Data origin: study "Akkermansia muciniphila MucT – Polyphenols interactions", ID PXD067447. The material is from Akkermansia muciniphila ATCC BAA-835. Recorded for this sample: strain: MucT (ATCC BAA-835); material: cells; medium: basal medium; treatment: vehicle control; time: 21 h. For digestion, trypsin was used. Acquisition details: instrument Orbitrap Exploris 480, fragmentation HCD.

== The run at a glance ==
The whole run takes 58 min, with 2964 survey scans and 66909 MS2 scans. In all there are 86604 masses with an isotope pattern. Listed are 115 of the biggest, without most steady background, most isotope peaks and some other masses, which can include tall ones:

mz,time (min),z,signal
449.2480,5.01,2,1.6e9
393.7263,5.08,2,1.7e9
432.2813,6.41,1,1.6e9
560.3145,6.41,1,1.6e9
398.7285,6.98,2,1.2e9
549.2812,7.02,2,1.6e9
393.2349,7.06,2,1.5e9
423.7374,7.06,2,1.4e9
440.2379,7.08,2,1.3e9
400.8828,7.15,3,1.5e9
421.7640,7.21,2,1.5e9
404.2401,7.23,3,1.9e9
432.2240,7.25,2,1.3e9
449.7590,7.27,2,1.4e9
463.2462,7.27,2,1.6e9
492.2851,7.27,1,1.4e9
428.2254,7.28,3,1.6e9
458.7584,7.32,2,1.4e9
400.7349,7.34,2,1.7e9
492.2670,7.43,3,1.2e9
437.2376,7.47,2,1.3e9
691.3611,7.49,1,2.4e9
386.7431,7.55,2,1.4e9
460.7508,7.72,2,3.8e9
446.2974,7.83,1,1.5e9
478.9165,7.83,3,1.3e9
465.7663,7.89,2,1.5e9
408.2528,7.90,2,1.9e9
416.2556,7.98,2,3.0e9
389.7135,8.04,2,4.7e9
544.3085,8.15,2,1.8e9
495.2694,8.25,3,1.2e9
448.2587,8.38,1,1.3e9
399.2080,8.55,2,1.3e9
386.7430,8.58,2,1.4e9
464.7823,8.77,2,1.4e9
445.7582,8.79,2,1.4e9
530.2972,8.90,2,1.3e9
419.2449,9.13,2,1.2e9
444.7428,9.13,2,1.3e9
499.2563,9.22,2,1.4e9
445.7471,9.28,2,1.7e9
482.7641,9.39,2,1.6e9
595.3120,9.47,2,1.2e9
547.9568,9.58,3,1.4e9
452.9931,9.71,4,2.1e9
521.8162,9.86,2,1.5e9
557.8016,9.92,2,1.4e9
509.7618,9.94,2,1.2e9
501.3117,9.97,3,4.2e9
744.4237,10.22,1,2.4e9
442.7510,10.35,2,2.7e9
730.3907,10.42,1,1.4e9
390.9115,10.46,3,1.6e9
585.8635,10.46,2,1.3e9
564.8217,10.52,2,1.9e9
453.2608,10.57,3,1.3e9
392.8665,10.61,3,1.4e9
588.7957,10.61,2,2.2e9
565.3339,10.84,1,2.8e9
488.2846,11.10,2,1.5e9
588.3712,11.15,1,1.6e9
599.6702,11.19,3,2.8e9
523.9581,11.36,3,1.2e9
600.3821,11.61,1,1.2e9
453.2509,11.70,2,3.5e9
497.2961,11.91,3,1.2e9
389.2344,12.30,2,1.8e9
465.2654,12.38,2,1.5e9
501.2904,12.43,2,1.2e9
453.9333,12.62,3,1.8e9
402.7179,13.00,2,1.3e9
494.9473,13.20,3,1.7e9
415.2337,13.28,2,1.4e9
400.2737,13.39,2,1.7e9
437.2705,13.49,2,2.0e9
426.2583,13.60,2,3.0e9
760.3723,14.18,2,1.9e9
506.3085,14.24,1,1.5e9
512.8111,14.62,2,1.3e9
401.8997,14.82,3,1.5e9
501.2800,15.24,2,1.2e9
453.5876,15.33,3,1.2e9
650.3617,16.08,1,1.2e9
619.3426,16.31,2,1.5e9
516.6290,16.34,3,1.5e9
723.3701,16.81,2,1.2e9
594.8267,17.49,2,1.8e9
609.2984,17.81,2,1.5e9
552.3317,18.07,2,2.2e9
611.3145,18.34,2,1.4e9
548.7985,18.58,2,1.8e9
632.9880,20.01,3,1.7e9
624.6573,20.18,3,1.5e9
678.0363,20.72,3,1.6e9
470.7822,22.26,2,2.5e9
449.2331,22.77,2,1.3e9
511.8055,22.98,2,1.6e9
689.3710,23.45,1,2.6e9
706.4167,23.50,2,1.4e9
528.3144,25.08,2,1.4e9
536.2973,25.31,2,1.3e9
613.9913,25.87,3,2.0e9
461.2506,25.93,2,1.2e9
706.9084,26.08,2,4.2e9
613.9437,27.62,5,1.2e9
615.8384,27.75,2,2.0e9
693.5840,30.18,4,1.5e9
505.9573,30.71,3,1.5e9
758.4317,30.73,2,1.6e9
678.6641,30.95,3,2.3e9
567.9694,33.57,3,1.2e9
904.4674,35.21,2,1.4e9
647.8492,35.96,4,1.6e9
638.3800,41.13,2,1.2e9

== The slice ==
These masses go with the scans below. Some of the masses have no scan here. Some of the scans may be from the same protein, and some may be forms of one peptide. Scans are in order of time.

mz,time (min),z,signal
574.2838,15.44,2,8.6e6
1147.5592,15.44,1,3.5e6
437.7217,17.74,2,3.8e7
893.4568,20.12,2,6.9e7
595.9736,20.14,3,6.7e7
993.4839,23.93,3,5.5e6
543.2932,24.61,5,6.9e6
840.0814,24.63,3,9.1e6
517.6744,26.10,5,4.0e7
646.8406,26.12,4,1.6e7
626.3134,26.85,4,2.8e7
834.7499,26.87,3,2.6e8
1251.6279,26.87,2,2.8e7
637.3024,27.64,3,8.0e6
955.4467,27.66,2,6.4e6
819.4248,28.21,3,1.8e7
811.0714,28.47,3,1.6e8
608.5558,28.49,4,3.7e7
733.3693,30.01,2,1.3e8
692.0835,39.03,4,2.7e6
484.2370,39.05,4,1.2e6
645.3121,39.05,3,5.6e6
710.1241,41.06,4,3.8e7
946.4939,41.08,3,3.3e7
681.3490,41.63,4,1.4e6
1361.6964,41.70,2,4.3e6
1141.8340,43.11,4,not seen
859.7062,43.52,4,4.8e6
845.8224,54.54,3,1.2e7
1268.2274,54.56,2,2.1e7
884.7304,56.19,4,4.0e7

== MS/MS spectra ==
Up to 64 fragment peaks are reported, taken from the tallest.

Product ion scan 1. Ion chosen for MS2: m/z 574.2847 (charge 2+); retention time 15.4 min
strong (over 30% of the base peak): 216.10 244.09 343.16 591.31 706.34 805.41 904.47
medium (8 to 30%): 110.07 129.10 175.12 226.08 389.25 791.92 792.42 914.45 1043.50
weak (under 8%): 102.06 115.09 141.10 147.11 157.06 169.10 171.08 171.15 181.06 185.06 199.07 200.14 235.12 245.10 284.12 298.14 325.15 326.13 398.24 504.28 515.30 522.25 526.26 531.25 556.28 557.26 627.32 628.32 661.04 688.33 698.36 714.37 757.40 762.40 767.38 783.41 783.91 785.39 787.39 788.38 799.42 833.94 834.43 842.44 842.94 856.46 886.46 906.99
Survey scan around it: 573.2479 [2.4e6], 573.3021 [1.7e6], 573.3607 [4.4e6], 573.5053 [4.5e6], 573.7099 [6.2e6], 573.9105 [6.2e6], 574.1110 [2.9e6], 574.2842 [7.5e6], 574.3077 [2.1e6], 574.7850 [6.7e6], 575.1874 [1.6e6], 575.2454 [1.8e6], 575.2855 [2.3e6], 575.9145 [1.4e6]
Matched peaks: immonium E (102.06) | y1 (175.12) | a2 (216.10) | b2-H2O (226.08) | b2 (244.09) | b3-H2O (325.15) | b3-NH3 (326.13) | b3 (343.16) | y3 (389.25) | y4 (504.28) | b5 (557.26) | y5 (591.31) | y6-H2O (688.33) | y6 (706.34) | y7-H2O (787.39) | y7-NH3 (788.38) | y7 (805.41) | y8-H2O (886.46) | y8 (904.47)
Rank 1: NEVVDSDTLR
Certainty: 99%

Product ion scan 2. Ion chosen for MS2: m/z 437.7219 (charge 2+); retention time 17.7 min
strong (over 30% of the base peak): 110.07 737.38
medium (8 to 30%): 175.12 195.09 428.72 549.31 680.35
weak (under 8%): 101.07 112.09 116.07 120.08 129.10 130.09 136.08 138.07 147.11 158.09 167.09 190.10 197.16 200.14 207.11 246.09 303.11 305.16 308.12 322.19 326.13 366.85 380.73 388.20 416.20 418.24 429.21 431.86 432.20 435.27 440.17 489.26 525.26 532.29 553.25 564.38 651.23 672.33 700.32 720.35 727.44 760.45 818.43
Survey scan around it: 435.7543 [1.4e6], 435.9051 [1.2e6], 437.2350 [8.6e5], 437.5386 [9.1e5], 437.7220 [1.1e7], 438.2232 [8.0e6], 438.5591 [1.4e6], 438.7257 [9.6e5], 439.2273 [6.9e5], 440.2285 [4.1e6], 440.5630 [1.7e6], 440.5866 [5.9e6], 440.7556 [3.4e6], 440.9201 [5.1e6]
Matched peaks: immonium H (110.07) | immonium R-NH3 (112.09) | immonium F (120.08) | y1-NH3 (158.09) | a2 (167.09) | y1 (175.12) | b2 (195.09) | int(MN) (246.09) | int(GMN) (303.11) | y2-NH3 (305.16) | b3-H2O (308.12) | y2 (322.19) | b3 (326.13) | int(GMNI) (416.20) | y3-NH3 (418.24) | precursor-H2O++ (428.72) | precursor-NH3++ (429.21) | y3 (435.27) | b4 (440.17) | a5 (525.26) | y4-NH3 (532.29) | y4 (549.31) | b5 (553.25) | a6 (672.33) | y5 (680.35) | b6 (700.32) | y6-NH3 (720.35) | y6 (737.38)
Rank 1: HGMNIFR
Certainty: 99%

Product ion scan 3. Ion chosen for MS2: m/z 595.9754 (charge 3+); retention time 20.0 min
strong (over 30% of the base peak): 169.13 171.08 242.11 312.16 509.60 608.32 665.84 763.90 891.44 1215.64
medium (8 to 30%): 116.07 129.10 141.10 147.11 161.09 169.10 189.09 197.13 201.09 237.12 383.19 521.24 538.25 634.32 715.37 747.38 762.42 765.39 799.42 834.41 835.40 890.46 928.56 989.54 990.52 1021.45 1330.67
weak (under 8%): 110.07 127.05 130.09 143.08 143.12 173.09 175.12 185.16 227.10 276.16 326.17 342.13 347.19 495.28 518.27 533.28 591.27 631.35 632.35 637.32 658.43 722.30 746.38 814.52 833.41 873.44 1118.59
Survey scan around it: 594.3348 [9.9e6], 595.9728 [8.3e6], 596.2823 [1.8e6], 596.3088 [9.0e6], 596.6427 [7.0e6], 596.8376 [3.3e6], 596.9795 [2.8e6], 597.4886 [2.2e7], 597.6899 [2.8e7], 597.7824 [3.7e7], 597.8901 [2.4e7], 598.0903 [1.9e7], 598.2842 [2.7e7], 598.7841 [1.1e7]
Matched peaks: y1-H2O (129.10) | y1-NH3 (130.09) | int(AP-CO) (141.10) | y1 (147.11) | a2 (161.09) | int(AP) (169.10) | int(PV-CO) (169.13) | b2-H2O (171.08) | int(AE-CO) (173.09) | b2 (189.09) | int(PV) (197.13) | int(AE) (201.09) | int(PE) (227.10) | b3-H2O (242.11) | y2 (276.16) | int(PVD) (312.16) | int(PEV) (326.17) | int(DPE) (342.13) | y3 (347.19) | int(APVD) (383.19) | y8++ (495.28) | y13+++ (509.60) | y4 (521.24) | y14+++ (533.28) | int(PVDPE) (538.25) | y10++ (608.32) | y5 (634.32) | int(PVDPEV) (637.32) | y11++ (665.84) | y12++ (715.37) | y6 (762.42) | y13++ (763.90) | y14++ (799.42) | y15-NH3++ (834.41) | y7-NH3 (873.44) | y8 (989.54) | y9 (1118.59) | y10 (1215.64) | y11 (1330.67)
Rank 1: TSAPVDPEVQKLC[+71.0371]AEK
Certainty: 90%

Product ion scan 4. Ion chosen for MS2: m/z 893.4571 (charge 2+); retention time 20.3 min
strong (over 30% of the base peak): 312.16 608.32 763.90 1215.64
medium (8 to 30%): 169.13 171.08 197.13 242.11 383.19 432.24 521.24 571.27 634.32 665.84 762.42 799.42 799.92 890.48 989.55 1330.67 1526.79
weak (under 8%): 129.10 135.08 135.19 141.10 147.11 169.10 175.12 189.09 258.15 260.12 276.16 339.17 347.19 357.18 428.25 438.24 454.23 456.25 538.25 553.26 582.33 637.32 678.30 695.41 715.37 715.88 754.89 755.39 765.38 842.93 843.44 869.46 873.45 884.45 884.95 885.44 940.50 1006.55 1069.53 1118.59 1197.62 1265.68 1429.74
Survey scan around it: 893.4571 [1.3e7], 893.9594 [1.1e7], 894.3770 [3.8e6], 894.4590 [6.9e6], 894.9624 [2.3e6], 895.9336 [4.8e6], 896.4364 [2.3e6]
Same neutral mass as scan 3, in a different charge state and at about the same time. Shared peaks include scan 3's y9, y10, y10++, y11, y11++, y12++, y13++ and y14++.
Matched peaks: y1-H2O (129.10) | int(AP-CO) (141.10) | y1 (147.11) | int(AP) (169.10) | int(PV-CO) (169.13) | b2-H2O (171.08) | b2 (189.09) | int(PV) (197.13) | b3-H2O (242.11) | y2-H2O (258.15) | b3 (260.12) | y2 (276.16) | int(PVD) (312.16) | b4-H2O (339.17) | y3 (347.19) | b4 (357.18) | int(APVD) (383.19) | a5 (428.25) | b5-H2O (438.24) | int(PEVQ) (454.23) | b5 (456.25) | y4 (521.24) | int(PVDPE) (538.25) | b6-H2O (553.26) | b6 (571.27) | int(PEVQK) (582.33) | y10++ (608.32) | y5 (634.32) | int(PVDPEV) (637.32) | y11++ (665.84) | int(PEVQKL) (695.41) | y12++ (715.37) | y12++ iso1 (715.88) | y13-H2O++ (754.89) | y13-NH3++ (755.39) | y6 (762.42) | y13++ (763.90) | y14++ (799.42) | y14++ iso1 (799.92) | y15++ (842.93) | y15++ iso1 (843.44) | y7-NH3 (873.45) | precursor-H2O++ (884.45) | precursor-NH3++ (884.95) | y7 (890.48) | y8 (989.55) | y9 (1118.59) | y10-H2O (1197.62) | y10 (1215.64) | b12 (1265.68) | y11 (1330.67) | y12 (1429.74) | y13 (1526.79)
Rank 1: TSAPVDPEVQKLC[+71.0371]AEK
Certainty: 90%

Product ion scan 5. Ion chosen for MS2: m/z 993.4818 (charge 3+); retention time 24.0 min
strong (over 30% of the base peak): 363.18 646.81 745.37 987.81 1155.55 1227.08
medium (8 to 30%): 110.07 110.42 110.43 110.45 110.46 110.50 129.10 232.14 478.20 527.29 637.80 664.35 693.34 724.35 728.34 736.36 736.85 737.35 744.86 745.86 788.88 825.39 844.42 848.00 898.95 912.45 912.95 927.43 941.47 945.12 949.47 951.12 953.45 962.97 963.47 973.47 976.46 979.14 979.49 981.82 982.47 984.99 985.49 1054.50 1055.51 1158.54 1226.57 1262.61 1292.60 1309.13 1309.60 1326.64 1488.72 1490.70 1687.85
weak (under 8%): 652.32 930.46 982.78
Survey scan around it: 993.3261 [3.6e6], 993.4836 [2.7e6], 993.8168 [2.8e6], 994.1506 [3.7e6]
Matched peaks: immonium H (110.07) | y2 (232.14) | y3 (363.18) | y4 (478.20) | b6 (527.29) | y11-H2O++ (637.80) | y11++ (646.81) | b7 (664.35) | b14-H2O++ (693.34) | y6 (724.35) | b15-H2O++ (736.85) | b15-NH3++ (737.35) | y13++ (744.86) | y13++ iso1 (745.37) | b15++ (745.86) | y7 (825.39) | b18++ (912.45) | b18++ iso1 (912.95) | y8 (953.45) | b19++ (962.97) | b19++ iso1 (963.47) | precursor-NH3+++ (987.81) | y9 (1054.50) | y10 (1155.55) | y22++ (1226.57) | y11 (1292.60) | y13 (1488.72) | b15 (1490.70)
Rank 1: KAGAQAHGTICYTTSPVHTTQTFVDMGR
Certainty: 90%

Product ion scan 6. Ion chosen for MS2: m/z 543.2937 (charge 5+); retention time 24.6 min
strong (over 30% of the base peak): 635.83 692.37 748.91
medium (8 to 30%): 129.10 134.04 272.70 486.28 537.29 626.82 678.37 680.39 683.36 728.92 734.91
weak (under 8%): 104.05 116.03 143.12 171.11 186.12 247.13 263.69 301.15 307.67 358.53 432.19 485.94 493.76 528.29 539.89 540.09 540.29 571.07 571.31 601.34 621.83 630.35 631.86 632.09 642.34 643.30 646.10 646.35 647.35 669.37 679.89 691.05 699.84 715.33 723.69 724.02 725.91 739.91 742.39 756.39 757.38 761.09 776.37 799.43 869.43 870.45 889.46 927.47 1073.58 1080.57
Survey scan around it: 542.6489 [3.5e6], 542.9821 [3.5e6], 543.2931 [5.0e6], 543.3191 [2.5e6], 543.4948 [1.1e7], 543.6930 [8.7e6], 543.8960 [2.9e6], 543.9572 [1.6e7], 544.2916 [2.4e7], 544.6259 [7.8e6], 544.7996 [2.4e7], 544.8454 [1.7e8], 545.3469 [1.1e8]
Matched peaks: immonium M (104.05) | y1-H2O (129.10) | y4++ (272.70) | y9+++ (358.53) | b4 (432.19) | y9-H2O++ (528.29) | y9++ (537.29) | precursor-NH3^5 (539.89) | precursor-NH3^5 iso1 (540.09) | precursor-NH3^5 iso2 (540.29) | y10++ (601.34) | b18+++ (642.34) | b12++ (643.30) | y18+++ (691.05) | b13++ (699.84) | b20+++ (723.69) | b20+++ iso1 (724.02) | b14++ (756.39) | y20+++ (761.09) | y21+++ (799.43) | y9 (1073.58)
Rank 1: MGKDPITCRPADLIKPGMEDLRKK
Certainty: 90%

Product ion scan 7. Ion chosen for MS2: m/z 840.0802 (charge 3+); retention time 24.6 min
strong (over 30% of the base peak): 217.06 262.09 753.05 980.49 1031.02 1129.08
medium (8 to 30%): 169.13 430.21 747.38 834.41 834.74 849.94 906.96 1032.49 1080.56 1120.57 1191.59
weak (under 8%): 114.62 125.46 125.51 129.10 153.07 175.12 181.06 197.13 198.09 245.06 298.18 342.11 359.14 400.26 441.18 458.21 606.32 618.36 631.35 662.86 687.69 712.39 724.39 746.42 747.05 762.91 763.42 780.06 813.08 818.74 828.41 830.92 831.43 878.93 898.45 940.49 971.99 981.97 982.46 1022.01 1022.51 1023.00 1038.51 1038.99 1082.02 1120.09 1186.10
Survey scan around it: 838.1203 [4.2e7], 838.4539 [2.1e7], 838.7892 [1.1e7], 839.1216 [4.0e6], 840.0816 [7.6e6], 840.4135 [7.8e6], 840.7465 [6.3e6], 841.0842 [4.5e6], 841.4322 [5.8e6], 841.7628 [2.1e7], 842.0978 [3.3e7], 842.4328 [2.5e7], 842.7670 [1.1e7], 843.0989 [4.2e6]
Matched peaks: int(PV-CO) (169.13) | y1 (175.12) | int(PV) (197.13) | b2-CH4SO (198.09) | b2-NH3 (245.06) | b2 (262.09) | int(PVT) (298.18) | b3-NH3 (342.11) | b3 (359.14) | a4 (430.21) | b4-NH3 (441.18) | b4 (458.21) | y11++ (606.32) | y6 (618.36) | y12++ (662.86) | y13++ (712.39) | y7 (746.42) | y20+++ (753.05) | y14++ (762.91) | precursor-CH4SO+++ (818.74) | precursor-NH3+++ (834.41) | precursor-NH3+++ iso1 (834.74) | y15++ (849.94) | y16-NH3++ (898.45) | y16++ (906.96) | y9 (940.49) | y17-NH3++ (971.99) | y17++ (980.49) | y18-H2O++ (1022.01) | y18-NH3++ (1022.51) | y18++ (1031.02) | y19++ (1080.56) | y20-H2O++ (1120.09) | y20-NH3++ (1120.57) | y20++ (1129.08) | y21++ (1186.10)
Rank 1: M[+15.9949]NPVTFNC[+71.0371]TVLRDGHQSLAATR
Certainty: 90%

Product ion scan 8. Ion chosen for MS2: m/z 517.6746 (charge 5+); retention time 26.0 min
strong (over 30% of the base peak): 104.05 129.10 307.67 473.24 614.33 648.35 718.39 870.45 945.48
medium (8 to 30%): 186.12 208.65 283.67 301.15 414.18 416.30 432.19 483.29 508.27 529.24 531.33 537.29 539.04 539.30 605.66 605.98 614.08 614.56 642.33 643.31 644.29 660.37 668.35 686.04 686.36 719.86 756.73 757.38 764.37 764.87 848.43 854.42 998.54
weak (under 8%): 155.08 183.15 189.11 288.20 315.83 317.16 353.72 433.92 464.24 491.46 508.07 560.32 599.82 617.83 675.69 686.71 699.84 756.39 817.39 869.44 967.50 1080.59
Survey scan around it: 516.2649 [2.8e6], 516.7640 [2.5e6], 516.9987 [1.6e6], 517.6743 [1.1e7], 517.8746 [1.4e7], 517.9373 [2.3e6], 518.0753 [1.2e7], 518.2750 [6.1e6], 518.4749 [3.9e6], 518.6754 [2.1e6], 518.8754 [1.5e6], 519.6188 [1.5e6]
Relative to scan 6, this peptide measures about 128.10 Da lighter. Shared peaks include scan 6's b4, b12++, b13++ and b14++. Shifted by that mass, divided by the ion's charge: scan 6's y4++ to 208.65 (y3++ here), y9 to 945.48 (y8 here), y9++ to 473.24 (y8++ here), y9+++ to 315.83 (y8+++ here), y10++ to 537.29 (y9++ here).
Matched peaks: immonium M (104.05) | y1-H2O (129.10) | int(PG) (155.08) | int(GK) (186.12) | y3++ (208.65) | int(GKD) (301.15) | y8+++ (315.83) | b3 (317.16) | b4-H2O (414.18) | y3 (416.30) | b4 (432.19) | y11+++ (433.92) | y8-H2O++ (464.24) | y8++ (473.24) | y22^5 (491.46) | b5 (529.24) | y4 (531.33) | y9++ (537.29) | a6 (614.33) | b6 (642.33) | b12++ (643.31) | y17+++ (648.35) | y5 (660.37) | int(PITCRP) (668.35) | y18+++ (686.04) | b13++ (699.84) | y19+++ (718.39) | b14++ (756.39) | y20+++ (756.73) | y7 (848.43) | y8 (945.48)
Rank 1: MGKDPITCRPADLIKPGMEDLRK
Certainty: 99%

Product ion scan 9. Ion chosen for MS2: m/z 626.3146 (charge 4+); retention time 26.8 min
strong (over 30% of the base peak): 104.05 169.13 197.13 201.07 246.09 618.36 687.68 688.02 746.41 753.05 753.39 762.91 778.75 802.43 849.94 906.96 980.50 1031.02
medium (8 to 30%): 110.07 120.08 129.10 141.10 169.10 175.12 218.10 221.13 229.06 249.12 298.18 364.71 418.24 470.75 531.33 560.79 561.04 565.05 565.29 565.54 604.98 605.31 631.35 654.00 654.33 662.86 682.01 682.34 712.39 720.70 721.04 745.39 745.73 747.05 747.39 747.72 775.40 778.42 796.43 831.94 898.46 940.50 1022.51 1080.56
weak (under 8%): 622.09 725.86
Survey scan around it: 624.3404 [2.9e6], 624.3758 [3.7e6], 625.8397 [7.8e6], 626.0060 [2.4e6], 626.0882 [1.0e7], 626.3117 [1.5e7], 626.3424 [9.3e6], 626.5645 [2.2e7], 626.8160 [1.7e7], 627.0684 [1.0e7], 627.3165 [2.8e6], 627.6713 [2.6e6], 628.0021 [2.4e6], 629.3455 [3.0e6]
Compared with scan 7, this peptide measures about 15.99 Da lighter. The peaks in common include that scan's y13++, y14++, y15++, y16++, y17++, y18++, y19++ and y20+++. Moved by the same mass: scan 7's b2 to 246.09.
Matched peaks: immonium M (104.05) | immonium H (110.07) | immonium F (120.08) | int(PV-CO) (169.13) | y1 (175.12) | int(PV) (197.13) | a2 (218.10) | int(TF-CO) (221.13) | b2-NH3 (229.06) | b2 (246.09) | int(TF) (249.12) | int(PVT) (298.18) | y7-H2O++ (364.71) | y4 (418.24) | y9++ (470.75) | y5 (531.33) | y20++++ (565.05) | y20++++ iso1 (565.29) | y20++++ iso2 (565.54) | y16+++ (604.98) | y16+++ iso1 (605.31) | y6 (618.36) | y17+++ (654.00) | y17+++ iso1 (654.33) | y12++ (662.86) | y18+++ (687.68) | y18+++ iso1 (688.02) | y13++ (712.39) | y19+++ (720.70) | y19+++ iso1 (721.04) | y7 (746.41) | y20+++ (753.05) | y20+++ iso1 (753.39) | y14++ (762.91) | y15++ (849.94) | y16++ (906.96) | y9 (940.50) | y17++ (980.50) | y18-NH3++ (1022.51) | y18++ (1031.02) | y19++ (1080.56)
Rank 1: MNPVTFNC[+71.0371]TVLRDGHQSLAATR
Certainty: 90%

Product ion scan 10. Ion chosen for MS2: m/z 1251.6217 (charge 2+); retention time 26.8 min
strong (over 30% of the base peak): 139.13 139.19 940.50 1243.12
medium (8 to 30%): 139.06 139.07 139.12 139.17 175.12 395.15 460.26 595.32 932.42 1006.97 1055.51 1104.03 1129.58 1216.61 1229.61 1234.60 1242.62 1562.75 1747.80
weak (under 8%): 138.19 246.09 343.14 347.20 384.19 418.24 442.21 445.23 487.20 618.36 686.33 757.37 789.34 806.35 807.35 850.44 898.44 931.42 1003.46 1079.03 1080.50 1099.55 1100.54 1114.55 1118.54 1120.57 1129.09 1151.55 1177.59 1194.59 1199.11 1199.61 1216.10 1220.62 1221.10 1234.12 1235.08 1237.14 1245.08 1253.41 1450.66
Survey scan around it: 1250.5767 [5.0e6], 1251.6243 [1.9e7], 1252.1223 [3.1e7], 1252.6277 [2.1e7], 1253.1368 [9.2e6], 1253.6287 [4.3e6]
Matched peaks: y1 (175.12) | b2 (246.09) | b3 (343.14) | y3 (347.20) | y4 (418.24) | b4 (442.21) | y6 (618.36) | y16-NH3++ (898.44) | y9 (940.50) | y10 (1055.51) | y20-NH3++ (1120.57) | y20++ (1129.09) | y20++ iso1 (1129.58) | y21-NH3++ (1177.59) | y11-NH3 (1194.59) | precursor-H2O++ (1242.62) | precursor-NH3++ (1243.12) | b13 (1562.75)
Rank 1: MNPVTFNC[+71.0371]TVLRDGHQSLAATR
Certainty: 35%
Runners-up: something unlisted (65%)

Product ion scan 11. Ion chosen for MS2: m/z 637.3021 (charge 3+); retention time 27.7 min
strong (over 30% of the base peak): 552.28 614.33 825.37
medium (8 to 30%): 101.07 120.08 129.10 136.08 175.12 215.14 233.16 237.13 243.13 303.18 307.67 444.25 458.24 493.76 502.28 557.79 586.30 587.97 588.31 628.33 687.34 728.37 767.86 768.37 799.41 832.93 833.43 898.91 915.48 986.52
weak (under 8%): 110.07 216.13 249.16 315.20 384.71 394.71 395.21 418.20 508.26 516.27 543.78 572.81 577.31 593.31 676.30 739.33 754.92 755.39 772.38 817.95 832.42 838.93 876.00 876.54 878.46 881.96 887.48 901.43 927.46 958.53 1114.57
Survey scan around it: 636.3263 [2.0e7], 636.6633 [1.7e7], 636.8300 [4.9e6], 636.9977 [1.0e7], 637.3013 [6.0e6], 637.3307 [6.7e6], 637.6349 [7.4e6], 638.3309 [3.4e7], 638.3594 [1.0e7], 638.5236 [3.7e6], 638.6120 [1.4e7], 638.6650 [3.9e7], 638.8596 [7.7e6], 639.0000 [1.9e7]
Matched peaks: immonium F (120.08) | y1 (175.12) | a2 (233.16) | y9++ (552.28) | y13++ (767.86) | y14++ (825.37) | y15++ (898.91)
Rank 1: IFDCVNDPRNMETSIR
Certainty: 90%

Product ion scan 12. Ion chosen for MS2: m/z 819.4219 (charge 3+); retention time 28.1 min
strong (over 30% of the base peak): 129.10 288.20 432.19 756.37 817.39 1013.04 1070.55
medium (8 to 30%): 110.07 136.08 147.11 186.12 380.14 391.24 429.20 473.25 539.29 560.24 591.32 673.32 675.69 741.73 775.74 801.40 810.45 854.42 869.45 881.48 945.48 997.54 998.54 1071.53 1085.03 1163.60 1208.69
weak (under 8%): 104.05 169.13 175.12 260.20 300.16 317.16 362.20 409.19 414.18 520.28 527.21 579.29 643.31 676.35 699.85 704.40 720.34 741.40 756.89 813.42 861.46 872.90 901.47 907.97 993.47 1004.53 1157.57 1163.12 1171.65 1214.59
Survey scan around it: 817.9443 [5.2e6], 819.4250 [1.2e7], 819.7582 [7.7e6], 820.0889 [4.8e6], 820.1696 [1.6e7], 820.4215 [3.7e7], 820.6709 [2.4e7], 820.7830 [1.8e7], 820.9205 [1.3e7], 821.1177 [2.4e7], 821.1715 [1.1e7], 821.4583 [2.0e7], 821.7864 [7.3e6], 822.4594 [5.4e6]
Against scan 8, this peptide measures about 128.09 Da lighter. The peaks in common include scan 8's b3, b4, b12++ and b13++. Shifted by that mass, divided by the ion's charge: that scan's y3 to 288.20 (y2 here), y7 to 720.34 (y6 here), y8 to 817.39 (y7 here), y8++ to 409.19 (y7++ here), y9++ to 473.25 (y8++ here).
Matched peaks: immonium M (104.05) | y1 (175.12) | int(GK) (186.12) | y2 (288.20) | int(ADL) (300.16) | b3 (317.16) | y7++ (409.19) | b4-H2O (414.18) | b4 (432.19) | y8++ (473.25) | b12++ (643.31) | b13++ (699.85) | y6 (720.34) | y21+++ (775.74) | precursor-H2O+++ (813.42) | y7 (817.39) | y16++ (907.97) | y8 (945.48) | y18-NH3++ (1004.53) | y18++ (1013.04) | y19++ (1070.55) | b20++ (1085.03) | y21++ (1163.12) | y10 (1171.65)
Rank 1: MGKDPITCRPADLIKPGMEDLR
Certainty: 99%
Probably mixed in: SEYFLKLPGDSQPR [z=2] - b3 (380.14) | b4 (527.21) | y7 (756.37) | y8 (869.45) | b7 (881.48) | y9 (997.54)

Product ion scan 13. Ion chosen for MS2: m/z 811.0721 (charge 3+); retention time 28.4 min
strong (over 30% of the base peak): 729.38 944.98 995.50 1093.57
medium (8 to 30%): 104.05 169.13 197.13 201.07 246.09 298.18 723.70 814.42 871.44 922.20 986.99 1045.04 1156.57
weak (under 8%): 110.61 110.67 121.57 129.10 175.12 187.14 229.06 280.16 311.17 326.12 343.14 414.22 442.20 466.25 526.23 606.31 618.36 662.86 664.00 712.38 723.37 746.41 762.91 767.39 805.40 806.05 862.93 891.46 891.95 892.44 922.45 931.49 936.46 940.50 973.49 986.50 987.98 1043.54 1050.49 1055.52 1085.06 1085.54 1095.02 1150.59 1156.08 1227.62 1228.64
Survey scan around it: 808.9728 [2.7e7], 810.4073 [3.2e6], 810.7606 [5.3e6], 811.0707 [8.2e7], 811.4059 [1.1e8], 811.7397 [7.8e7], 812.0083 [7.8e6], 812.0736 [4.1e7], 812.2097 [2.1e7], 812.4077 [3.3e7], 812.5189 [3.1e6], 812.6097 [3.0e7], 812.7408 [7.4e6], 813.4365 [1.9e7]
Compared with scan 9, this peptide measures about 71.03 Da lighter. Shared peaks include that scan's b2, y1, y6, y7, y9, y12++, y13++ and y14++. Shifted by that mass, divided by the ion's charge: scan 9's y15++ to 814.42, y16++ to 871.44, y17++ to 944.98, y18++ to 995.50, y19++ to 1045.04.
Matched peaks: immonium M (104.05) | int(PV-CO) (169.13) | y1 (175.12) | int(PV) (197.13) | b2-NH3 (229.06) | b2 (246.09) | int(PVT-H2O) (280.16) | int(PVT) (298.18) | int(NPV) (311.17) | b3-NH3 (326.12) | b3 (343.14) | b5-NH3 (526.23) | y11++ (606.31) | y6 (618.36) | y12++ (662.86) | y13++ (712.38) | y20+++ (729.38) | y7 (746.41) | y14++ (762.91) | y21+++ (767.39) | precursor-NH3+++ (805.40) | y15++ (814.42) | y16-NH3++ (862.93) | y16++ (871.44) | y17-NH3++ (936.46) | y9 (940.50) | y17++ (944.98) | y18-H2O++ (986.50) | y18-NH3++ (986.99) | y18++ (995.50) | y19++ (1045.04) | y10 (1055.52) | y20-NH3++ (1085.06) | y20++ (1093.57) | y21++ (1150.59)
Rank 1: MNPVTFNCTVLRDGHQSLAATR
Certainty: 99%

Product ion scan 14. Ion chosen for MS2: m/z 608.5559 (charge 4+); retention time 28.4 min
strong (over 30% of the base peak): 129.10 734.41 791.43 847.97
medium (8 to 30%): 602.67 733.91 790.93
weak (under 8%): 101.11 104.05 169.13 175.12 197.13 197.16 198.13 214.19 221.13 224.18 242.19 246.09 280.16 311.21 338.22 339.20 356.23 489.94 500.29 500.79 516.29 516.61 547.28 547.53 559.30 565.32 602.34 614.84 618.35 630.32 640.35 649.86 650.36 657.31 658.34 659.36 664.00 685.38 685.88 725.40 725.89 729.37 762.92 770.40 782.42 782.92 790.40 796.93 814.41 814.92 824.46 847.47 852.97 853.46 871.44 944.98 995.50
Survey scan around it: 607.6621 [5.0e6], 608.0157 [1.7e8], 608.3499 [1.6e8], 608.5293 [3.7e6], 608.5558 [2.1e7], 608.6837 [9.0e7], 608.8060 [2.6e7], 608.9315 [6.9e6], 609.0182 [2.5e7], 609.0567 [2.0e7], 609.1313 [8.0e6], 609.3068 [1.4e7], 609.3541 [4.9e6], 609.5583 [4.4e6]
The same neutral mass as scan 13, at another charge and at about the same time. Recurring here: scan 13's y1, y6, y14++, y15++, y16++, y17++, y18++ and y20+++.
Matched peaks: immonium M (104.05) | y1 (175.12) | b2 (246.09) | y20++++ (547.28) | y20++++ iso1 (547.53) | y6 (618.35) | y17+++ (630.32) | y18+++ (664.00) | y20+++ (729.37) | y14++ (762.92) | y15++ (814.41) | y16++ (871.44) | y17++ (944.98) | y18++ (995.50)
Rank 1: MNPVTFNCTVLRDGHQSLAATR
Certainty: 90%

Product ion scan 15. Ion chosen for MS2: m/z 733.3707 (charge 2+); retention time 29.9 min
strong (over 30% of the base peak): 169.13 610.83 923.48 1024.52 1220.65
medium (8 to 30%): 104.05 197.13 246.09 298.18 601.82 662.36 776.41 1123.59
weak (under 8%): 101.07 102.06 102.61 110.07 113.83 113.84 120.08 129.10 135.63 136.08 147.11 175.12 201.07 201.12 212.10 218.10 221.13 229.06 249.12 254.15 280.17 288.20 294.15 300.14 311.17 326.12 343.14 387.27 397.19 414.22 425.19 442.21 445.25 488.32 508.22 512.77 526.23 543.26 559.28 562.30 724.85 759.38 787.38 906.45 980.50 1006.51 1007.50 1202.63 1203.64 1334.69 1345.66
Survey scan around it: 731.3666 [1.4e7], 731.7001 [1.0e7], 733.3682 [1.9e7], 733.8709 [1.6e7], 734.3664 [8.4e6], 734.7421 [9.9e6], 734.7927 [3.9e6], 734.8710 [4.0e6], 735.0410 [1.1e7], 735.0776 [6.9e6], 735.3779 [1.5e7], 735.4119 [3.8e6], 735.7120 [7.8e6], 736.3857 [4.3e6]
Compared with scan 9, this peptide measures about 1036.50 Da lighter. Recurring here: that scan's b2 and y1. Shifted by that mass, divided by the ion's charge: scan 9's y18++ to 512.77 (y8++ here), y19++ to 562.30 (y9++ here).
Matched peaks: immonium M (104.05) | immonium F (120.08) | int(PV-CO) (169.13) | y1 (175.12) | int(PV) (197.13) | int(VT) (201.12) | int(NP) (212.10) | a2 (218.10) | int(TF-CO) (221.13) | b2-NH3 (229.06) | b2 (246.09) | int(TF) (249.12) | int(PVT-H2O) (280.17) | y2 (288.20) | int(PVT) (298.18) | int(NPV) (311.17) | b3-NH3 (326.12) | b3 (343.14) | y3 (387.27) | a4 (414.22) | b4-NH3 (425.19) | b4 (442.21) | int(PVTF) (445.25) | y4 (488.32) | y8++ (512.77) | b5-NH3 (526.23) | b5 (543.26) | int(PVTFN) (559.28) | y9++ (562.30) | y10-H2O++ (601.82) | y10++ (610.83) | y5 (662.36) | precursor-NH3++ (724.85) | y6-NH3 (759.38) | y6 (776.41) | y7-NH3 (906.45) | y7 (923.48) | y8-H2O (1006.51) | y8-NH3 (1007.50) | y8 (1024.52) | y9 (1123.59) | y10-H2O (1202.63) | y10-H2O iso1 (1203.64) | y10 (1220.65) | y11 (1334.69)
Rank 1: MNPVTFNC[+71.0371]TVLR
Certainty: 90%

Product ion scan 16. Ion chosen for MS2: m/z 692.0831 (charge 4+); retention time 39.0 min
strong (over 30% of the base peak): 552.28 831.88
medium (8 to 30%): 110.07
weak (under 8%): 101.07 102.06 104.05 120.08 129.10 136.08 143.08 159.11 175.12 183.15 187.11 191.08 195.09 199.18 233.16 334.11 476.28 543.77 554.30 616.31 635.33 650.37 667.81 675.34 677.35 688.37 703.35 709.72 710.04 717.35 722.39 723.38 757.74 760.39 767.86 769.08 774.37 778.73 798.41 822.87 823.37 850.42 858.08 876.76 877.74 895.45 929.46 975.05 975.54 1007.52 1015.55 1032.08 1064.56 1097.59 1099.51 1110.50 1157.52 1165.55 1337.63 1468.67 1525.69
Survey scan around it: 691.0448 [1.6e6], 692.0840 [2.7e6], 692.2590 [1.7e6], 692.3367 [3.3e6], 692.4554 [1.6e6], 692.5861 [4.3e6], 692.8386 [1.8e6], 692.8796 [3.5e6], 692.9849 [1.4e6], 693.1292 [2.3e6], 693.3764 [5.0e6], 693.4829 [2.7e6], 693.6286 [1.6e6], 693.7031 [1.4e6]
Against scan 11, this peptide measures about 855.42 Da heavier. Shared peaks include that scan's y1, y9++ and y13++.
Matched peaks: immonium E (102.06) | immonium M (104.05) | immonium H (110.07) | immonium F (120.08) | y1 (175.12) | b2 (195.09) | y4 (476.28) | y9-NH3++ (543.77) | y9++ (552.28) | b10++ (616.31) | b11++ (667.81) | b12++ (717.35) | y13++ (767.86) | b13++ (774.37) | b14-H2O++ (822.87) | b14-NH3++ (823.37) | b14++ (831.88) | y7 (850.42) | y22+++ (876.76)
Rank 1: HGMNIFRIFDCVNDPRNMETSIR
Certainty: 90%

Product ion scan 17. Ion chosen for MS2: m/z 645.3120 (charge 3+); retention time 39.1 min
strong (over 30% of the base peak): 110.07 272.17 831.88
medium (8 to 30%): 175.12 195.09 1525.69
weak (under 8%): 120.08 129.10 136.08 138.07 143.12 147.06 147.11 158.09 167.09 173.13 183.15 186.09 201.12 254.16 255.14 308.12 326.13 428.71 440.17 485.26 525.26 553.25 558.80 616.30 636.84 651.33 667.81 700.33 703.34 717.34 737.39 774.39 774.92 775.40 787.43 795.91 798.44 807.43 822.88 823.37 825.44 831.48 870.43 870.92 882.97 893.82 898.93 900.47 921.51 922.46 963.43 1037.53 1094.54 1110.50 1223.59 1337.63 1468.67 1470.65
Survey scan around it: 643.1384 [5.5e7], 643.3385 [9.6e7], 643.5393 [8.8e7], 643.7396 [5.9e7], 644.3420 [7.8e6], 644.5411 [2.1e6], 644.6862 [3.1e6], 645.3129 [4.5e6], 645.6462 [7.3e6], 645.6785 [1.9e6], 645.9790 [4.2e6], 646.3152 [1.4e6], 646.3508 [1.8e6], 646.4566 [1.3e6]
Compared with scan 16, the neutral mass is about 831.39 Da lighter. Recurring here: scan 16's b2, b10++, b11++, b12++, b14++ and y1.
Matched peaks: immonium H (110.07) | immonium F (120.08) | y1-NH3 (158.09) | a2 (167.09) | y1 (175.12) | b2 (195.09) | y2-H2O (254.16) | y2-NH3 (255.14) | y2 (272.17) | b3-H2O (308.12) | b3 (326.13) | b7++ (428.71) | b4 (440.17) | b8++ (485.26) | a5 (525.26) | b5 (553.25) | b10++ (616.30) | b11++ (667.81) | b6 (700.33) | b12++ (717.34) | b14-H2O++ (822.88) | b14-NH3++ (823.37) | b14++ (831.88) | y15++ (898.93)
Rank 1: HGMNIFRIFDCVNDPR
Certainty: 99%

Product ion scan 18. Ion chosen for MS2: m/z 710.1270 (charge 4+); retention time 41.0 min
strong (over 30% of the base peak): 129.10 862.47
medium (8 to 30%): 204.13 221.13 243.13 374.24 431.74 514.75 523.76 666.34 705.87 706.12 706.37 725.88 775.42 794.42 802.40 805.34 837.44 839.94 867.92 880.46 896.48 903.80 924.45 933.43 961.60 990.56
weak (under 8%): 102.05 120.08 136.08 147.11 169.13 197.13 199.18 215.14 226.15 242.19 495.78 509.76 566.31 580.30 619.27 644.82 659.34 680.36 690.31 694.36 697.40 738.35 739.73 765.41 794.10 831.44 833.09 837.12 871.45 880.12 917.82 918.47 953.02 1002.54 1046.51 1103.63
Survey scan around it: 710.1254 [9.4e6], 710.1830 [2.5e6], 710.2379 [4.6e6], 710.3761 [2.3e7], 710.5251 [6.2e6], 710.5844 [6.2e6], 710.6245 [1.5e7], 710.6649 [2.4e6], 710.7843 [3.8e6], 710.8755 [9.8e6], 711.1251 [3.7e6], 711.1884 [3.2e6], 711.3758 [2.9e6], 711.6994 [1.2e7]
Matched peaks: immonium E (102.05) | y1-H2O (129.10) | immonium Y (136.08) | y1 (147.11) | int(PV-CO) (169.13) | int(PV) (197.13) | y2 (204.13) | int(IE-CO) (215.14) | b2 (226.15) | int(KL) (242.19) | int(IE) (243.13) | y4 (374.24) | y8++ (431.74) | y9++ (495.78) | b9-H2O++ (514.75) | b9++ (523.76) | b10++ (580.30) | b5 (619.27) | b11++ (644.82) | b17+++ (659.34) | y6 (666.34) | b6 (690.31) | b12++ (694.36) | precursor-NH3++++ (705.87) | precursor-NH3++++ iso1 (706.12) | precursor-NH3++++ iso2 (706.37) | y13++ (725.88) | y7 (765.41) | y14++ (775.42) | b14++ (802.40) | b7 (805.34) | y15-NH3++ (831.44) | y22+++ (833.09) | y15++ (839.94) | y8 (862.47) | b15++ (867.92) | y23+++ (871.45) | y16++ (896.48) | y24+++ (903.80) | b16++ (924.45) | b8 (933.43) | y17++ (953.02) | y9 (990.56) | b9 (1046.51) | y10 (1103.63)
Rank 1: KPDYDADKLIEVSEMLKPVYEGLGK
Certainty: 90%

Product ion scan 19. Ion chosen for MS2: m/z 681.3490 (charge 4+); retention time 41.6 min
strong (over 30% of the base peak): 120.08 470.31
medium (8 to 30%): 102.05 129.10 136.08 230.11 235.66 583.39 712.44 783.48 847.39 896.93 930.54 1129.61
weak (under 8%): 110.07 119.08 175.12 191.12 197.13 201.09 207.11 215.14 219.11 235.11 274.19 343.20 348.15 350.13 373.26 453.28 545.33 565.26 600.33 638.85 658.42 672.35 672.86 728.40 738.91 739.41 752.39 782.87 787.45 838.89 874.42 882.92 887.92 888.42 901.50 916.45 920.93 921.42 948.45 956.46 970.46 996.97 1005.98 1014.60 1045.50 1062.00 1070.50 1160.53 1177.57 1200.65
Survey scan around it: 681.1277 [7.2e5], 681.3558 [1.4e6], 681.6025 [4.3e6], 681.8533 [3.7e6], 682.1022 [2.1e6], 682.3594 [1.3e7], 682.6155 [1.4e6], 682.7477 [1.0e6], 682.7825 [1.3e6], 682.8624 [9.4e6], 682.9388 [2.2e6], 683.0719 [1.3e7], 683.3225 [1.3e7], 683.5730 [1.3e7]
Matched peaks: immonium E (102.05) | immonium F (120.08) | y1 (175.12) | int(FA-CO) (191.12) | int(PV) (197.13) | int(AE) (201.09) | int(FA) (219.11) | b2 (230.11) | y4++ (235.66) | y2 (274.19) | b3 (343.20) | int(FAE) (348.15) | y3 (373.26) | b4-H2O (453.28) | y4 (470.31) | b14+++ (565.26) | y5 (583.39) | b5 (600.33) | y6 (712.44) | b6 (728.40) | b13++ (782.87) | y7 (783.48) | b14++ (847.39) | b15-H2O++ (887.92) | b15-NH3++ (888.42) | b15++ (896.93) | b8 (916.45) | y8 (930.54) | b16++ (970.46) | b17-H2O++ (996.97) | b17++ (1005.98) | b9 (1045.50) | b18++ (1070.50) | b10 (1160.53)
Rank 1: TQLKEQGMEDKFEEVFAEIPVVR
Certainty: 99%

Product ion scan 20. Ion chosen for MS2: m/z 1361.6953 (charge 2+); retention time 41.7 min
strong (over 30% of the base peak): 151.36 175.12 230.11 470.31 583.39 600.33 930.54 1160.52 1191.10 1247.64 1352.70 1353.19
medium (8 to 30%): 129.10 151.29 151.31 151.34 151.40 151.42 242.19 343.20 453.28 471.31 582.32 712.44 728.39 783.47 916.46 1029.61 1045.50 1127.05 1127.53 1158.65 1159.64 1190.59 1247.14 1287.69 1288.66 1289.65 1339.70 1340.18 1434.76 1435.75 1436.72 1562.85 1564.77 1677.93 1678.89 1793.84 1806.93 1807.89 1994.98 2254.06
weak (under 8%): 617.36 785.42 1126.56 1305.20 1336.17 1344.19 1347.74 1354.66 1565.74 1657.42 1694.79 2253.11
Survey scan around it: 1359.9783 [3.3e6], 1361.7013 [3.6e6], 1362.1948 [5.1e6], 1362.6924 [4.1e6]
The same neutral mass as scan 19, at another charge and at about the same time. Recurring here: that scan's b9, b10, y1, y4, y5, y6, y7 and y8.
Matched peaks: y1 (175.12) | b2 (230.11) | int(LK) (242.19) | b3 (343.20) | b4-H2O (453.28) | y4 (470.31) | b5-H2O (582.32) | y5 (583.39) | b5 (600.33) | y6 (712.44) | b6 (728.39) | y7 (783.47) | b7 (785.42) | b8 (916.46) | y8 (930.54) | y9 (1029.61) | b9 (1045.50) | y19++ (1126.56) | b19++ (1127.05) | y10 (1158.65) | b10 (1160.52) | y20++ (1190.59) | y20++ iso1 (1191.10) | y21++ (1247.14) | y21++ iso1 (1247.64) | y11 (1287.69) | precursor-H2O++ (1352.70) | precursor-NH3++ (1353.19) | y12 (1434.76) | y12 iso1 (1435.75) | y13 (1562.85) | y15 (1806.93) | y17 (1994.98)
Rank 1: TQLKEQGMEDKFEEVFAEIPVVR
Certainty: 99%

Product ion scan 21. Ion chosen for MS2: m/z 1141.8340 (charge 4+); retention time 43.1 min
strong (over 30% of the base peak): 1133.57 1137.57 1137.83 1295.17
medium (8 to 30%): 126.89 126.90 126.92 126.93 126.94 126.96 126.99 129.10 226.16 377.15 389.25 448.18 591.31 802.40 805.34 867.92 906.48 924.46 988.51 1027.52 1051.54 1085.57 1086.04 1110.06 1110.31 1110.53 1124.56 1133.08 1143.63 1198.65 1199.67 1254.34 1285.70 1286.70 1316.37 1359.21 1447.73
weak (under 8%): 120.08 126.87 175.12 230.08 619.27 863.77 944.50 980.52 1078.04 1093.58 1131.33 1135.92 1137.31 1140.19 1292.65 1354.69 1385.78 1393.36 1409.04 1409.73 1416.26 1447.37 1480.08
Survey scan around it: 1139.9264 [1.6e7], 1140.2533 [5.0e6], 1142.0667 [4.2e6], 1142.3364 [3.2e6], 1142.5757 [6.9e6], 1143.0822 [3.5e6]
Relative to scan 18, this peptide measures about 1726.83 Da heavier. Shared peaks include scan 18's b2, b5, b7, b14++, b15++ and b16++. Moved by the same mass, divided by the ion's charge: scan 18's y8++ to 1295.17 (y23++ here), y9++ to 1359.21 (y24++ here).
Matched peaks: immonium F (120.08) | y1 (175.12) | b2 (226.16) | y3 (389.25) | y5 (591.31) | b5 (619.27) | b14++ (802.40) | b7 (805.34) | y23+++ (863.77) | b15++ (867.92) | y24+++ (906.48) | b16++ (924.46) | b17++ (988.51) | y30+++ (1135.92) | precursor-NH3++++ (1137.57) | precursor-NH3++++ iso1 (1137.83) | y23++ (1295.17) | y24++ (1359.21)
Rank 1: KPDYDADKLIEVSEMLKPVYEGLGKFASHRNEVVDSDTLR
Certainty: 90%

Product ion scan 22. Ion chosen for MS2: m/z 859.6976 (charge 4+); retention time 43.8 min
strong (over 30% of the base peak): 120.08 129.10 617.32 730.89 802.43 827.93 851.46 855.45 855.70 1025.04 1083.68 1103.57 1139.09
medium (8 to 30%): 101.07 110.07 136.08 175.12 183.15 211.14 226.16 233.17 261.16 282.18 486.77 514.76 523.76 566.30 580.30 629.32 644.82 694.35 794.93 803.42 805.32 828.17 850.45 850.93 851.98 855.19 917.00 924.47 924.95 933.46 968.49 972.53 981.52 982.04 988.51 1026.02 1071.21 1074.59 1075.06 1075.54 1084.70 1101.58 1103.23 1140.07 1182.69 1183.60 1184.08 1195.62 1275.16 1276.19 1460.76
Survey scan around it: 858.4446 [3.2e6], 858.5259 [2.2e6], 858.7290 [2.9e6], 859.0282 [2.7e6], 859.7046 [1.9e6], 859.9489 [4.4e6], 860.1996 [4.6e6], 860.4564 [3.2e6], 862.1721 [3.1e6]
Compared with scan 18, the neutral mass is about 598.28 Da heavier. The peaks in common include that scan's b2, b7, b9++, b10++, b11++, b12++ and b16++. Shifted by that mass, divided by the ion's charge: scan 18's y2 to 802.43 (y7 here), y4 to 972.53 (y9 here), y8 to 1460.76 (y13 here), y8++ to 730.89 (y13++ here), y9++ to 794.93 (y14++ here).
Matched peaks: immonium H (110.07) | immonium F (120.08) | immonium Y (136.08) | y1 (175.12) | b2 (226.16) | y9++ (486.77) | b9-H2O++ (514.76) | b9++ (523.76) | b10++ (580.30) | y5 (617.32) | b11++ (644.82) | b12++ (694.35) | y13++ (730.89) | y14++ (794.93) | y7 (802.43) | b7 (805.32) | y15++ (851.46) | precursor-H2O++++ (855.19) | precursor-NH3++++ (855.45) | precursor-NH3++++ iso1 (855.70) | y16++ (917.00) | b16++ (924.47) | y9 (972.53) | y17++ (981.52) | b17++ (988.51) | y18++ (1025.04) | y19++ (1074.59) | y10 (1101.58) | y29+++ (1103.23) | y29+++ iso1 (1103.57) | y20++ (1139.09) | y21++ (1195.62) | y13 (1460.76)
Rank 1: KPDYDADKLIEVSEMLKPVYEGLGKFASHR
Certainty: 99%

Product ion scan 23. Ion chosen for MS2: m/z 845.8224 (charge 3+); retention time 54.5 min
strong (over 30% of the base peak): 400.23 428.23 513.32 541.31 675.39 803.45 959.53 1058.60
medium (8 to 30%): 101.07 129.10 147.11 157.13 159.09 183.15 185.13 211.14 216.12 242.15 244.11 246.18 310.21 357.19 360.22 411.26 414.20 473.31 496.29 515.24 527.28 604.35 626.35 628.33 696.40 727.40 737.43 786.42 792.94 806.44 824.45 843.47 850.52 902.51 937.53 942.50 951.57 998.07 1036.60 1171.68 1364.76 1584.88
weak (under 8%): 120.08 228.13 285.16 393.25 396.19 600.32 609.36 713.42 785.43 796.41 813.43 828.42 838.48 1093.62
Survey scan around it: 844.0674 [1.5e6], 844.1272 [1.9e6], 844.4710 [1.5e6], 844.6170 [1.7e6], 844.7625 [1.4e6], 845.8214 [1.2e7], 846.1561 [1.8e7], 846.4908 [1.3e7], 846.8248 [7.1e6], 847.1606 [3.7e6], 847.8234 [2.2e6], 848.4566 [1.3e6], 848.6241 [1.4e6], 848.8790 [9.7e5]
Matched peaks: immonium Q (101.07) | y1-H2O (129.10) | y1 (147.11) | a2 (157.13) | immonium W (159.09) | int(IP-CO) (183.15) | b2 (185.13) | int(IP) (211.14) | int(VQ) (228.13) | b3 (242.15) | int(GW) (244.11) | y2 (246.18) | int(GVQ) (285.16) | int(PLV) (310.21) | int(LGW) (357.19) | y3 (360.22) | a4 (400.23) | int(PLVT) (411.26) | int(PTSQ) (414.20) | b4 (428.23) | y4 (473.31) | a5 (513.32) | int(PTSQI) (527.28) | b5 (541.31) | y5 (604.35) | int(PLVTPT) (609.36) | int(PTSQIV) (626.35) | y6 (675.39) | y7-NH3 (786.42) | y15++ (792.94) | y7 (803.45) | y16++ (843.47) | b8 (850.52) | y8 (902.51) | y9-NH3 (942.50) | b9 (951.57) | y9 (959.53) | y19++ (998.07) | y10 (1058.60) | y11 (1171.68) | b13 (1364.76) | y15 (1584.88)
Rank 1: ALGWIPLVTPTSQIVGVQAMLNVK
Certainty: 99%

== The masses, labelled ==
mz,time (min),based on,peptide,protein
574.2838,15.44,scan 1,NEVVDSDTLR,Methylmalonyl-CoA carboxytransferase (B2UP73)
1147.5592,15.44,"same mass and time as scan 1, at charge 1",NEVVDSDTLR,Methylmalonyl-CoA carboxytransferase (B2UP73)
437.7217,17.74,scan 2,HGMNIFR,Methylmalonyl-CoA carboxytransferase (B2UP73)
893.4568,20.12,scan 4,TSAPVDPEVQKLC[+71.0371]AEK,Methylmalonyl-CoA carboxytransferase (B2UP73)
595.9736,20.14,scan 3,TSAPVDPEVQKLC[+71.0371]AEK,Methylmalonyl-CoA carboxytransferase (B2UP73)
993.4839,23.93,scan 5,KAGAQAHGTICYTTSPVHTTQTFVDMGR,Methylmalonyl-CoA carboxytransferase (B2UP73)
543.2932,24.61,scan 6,MGKDPITCRPADLIKPGMEDLRKK,Methylmalonyl-CoA carboxytransferase (B2UP73)
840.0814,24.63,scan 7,M[+15.9949]NPVTFNC[+71.0371]TVLRDGHQSLAATR,Methylmalonyl-CoA carboxytransferase (B2UP73)
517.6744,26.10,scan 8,MGKDPITCRPADLIKPGMEDLRK,Methylmalonyl-CoA carboxytransferase (B2UP73)
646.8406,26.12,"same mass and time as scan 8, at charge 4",MGKDPITCRPADLIKPGMEDLRK,Methylmalonyl-CoA carboxytransferase (B2UP73)
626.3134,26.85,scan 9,MNPVTFNC[+71.0371]TVLRDGHQSLAATR,Methylmalonyl-CoA carboxytransferase (B2UP73)
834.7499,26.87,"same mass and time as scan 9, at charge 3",MNPVTFNC[+71.0371]TVLRDGHQSLAATR,Methylmalonyl-CoA carboxytransferase (B2UP73)
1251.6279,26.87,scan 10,MNPVTFNC[+71.0371]TVLRDGHQSLAATR (only a guess),"Methylmalonyl-CoA carboxytransferase (B2UP73), if the peptide is right"
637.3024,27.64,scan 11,IFDCVNDPRNMETSIR,Methylmalonyl-CoA carboxytransferase (B2UP73)
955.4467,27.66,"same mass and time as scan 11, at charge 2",IFDCVNDPRNMETSIR,Methylmalonyl-CoA carboxytransferase (B2UP73)
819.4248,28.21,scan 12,MGKDPITCRPADLIKPGMEDLR,Methylmalonyl-CoA carboxytransferase (B2UP73)
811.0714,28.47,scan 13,MNPVTFNCTVLRDGHQSLAATR,Methylmalonyl-CoA carboxytransferase (B2UP73)
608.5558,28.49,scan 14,MNPVTFNCTVLRDGHQSLAATR,Methylmalonyl-CoA carboxytransferase (B2UP73)
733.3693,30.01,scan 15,MNPVTFNC[+71.0371]TVLR,Methylmalonyl-CoA carboxytransferase (B2UP73)
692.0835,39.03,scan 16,HGMNIFRIFDCVNDPRNMETSIR,Methylmalonyl-CoA carboxytransferase (B2UP73)
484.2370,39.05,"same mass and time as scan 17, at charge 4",HGMNIFRIFDCVNDPR,Methylmalonyl-CoA carboxytransferase (B2UP73)
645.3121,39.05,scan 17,HGMNIFRIFDCVNDPR,Methylmalonyl-CoA carboxytransferase (B2UP73)
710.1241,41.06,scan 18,KPDYDADKLIEVSEMLKPVYEGLGK,Methylmalonyl-CoA carboxytransferase (B2UP73)
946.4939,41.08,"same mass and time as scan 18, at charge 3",KPDYDADKLIEVSEMLKPVYEGLGK,Methylmalonyl-CoA carboxytransferase (B2UP73)
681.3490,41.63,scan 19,TQLKEQGMEDKFEEVFAEIPVVR,Methylmalonyl-CoA carboxytransferase (B2UP73)
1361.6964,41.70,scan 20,TQLKEQGMEDKFEEVFAEIPVVR,Methylmalonyl-CoA carboxytransferase (B2UP73)
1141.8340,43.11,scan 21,KPDYDADKLIEVSEMLKPVYEGLGKFASHRNEVVDSDTLR,Methylmalonyl-CoA carboxytransferase (B2UP73)
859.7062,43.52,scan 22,KPDYDADKLIEVSEMLKPVYEGLGKFASHR,Methylmalonyl-CoA carboxytransferase (B2UP73)
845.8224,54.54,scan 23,ALGWIPLVTPTSQIVGVQAMLNVK,Methylmalonyl-CoA carboxytransferase (B2UP73)
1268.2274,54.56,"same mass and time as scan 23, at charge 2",ALGWIPLVTPTSQIVGVQAMLNVK,Methylmalonyl-CoA carboxytransferase (B2UP73)
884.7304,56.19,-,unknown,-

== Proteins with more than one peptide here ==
- Scans 1, 2, 3, 4, 5, 6, 7, 8, 9, 11, 12, 13, 14, 15, 16, 17, 18, 19, 20, 21, 22 and 23: 17 peptides of Methylmalonyl-CoA carboxytransferase (Amuc_2034, B2UP73). These scans cover residues 1-22, 108-130, 134-161, 255-294, 307-329, 331-354 and 376-415 of its 507 residues. Scan 10 may belong here too.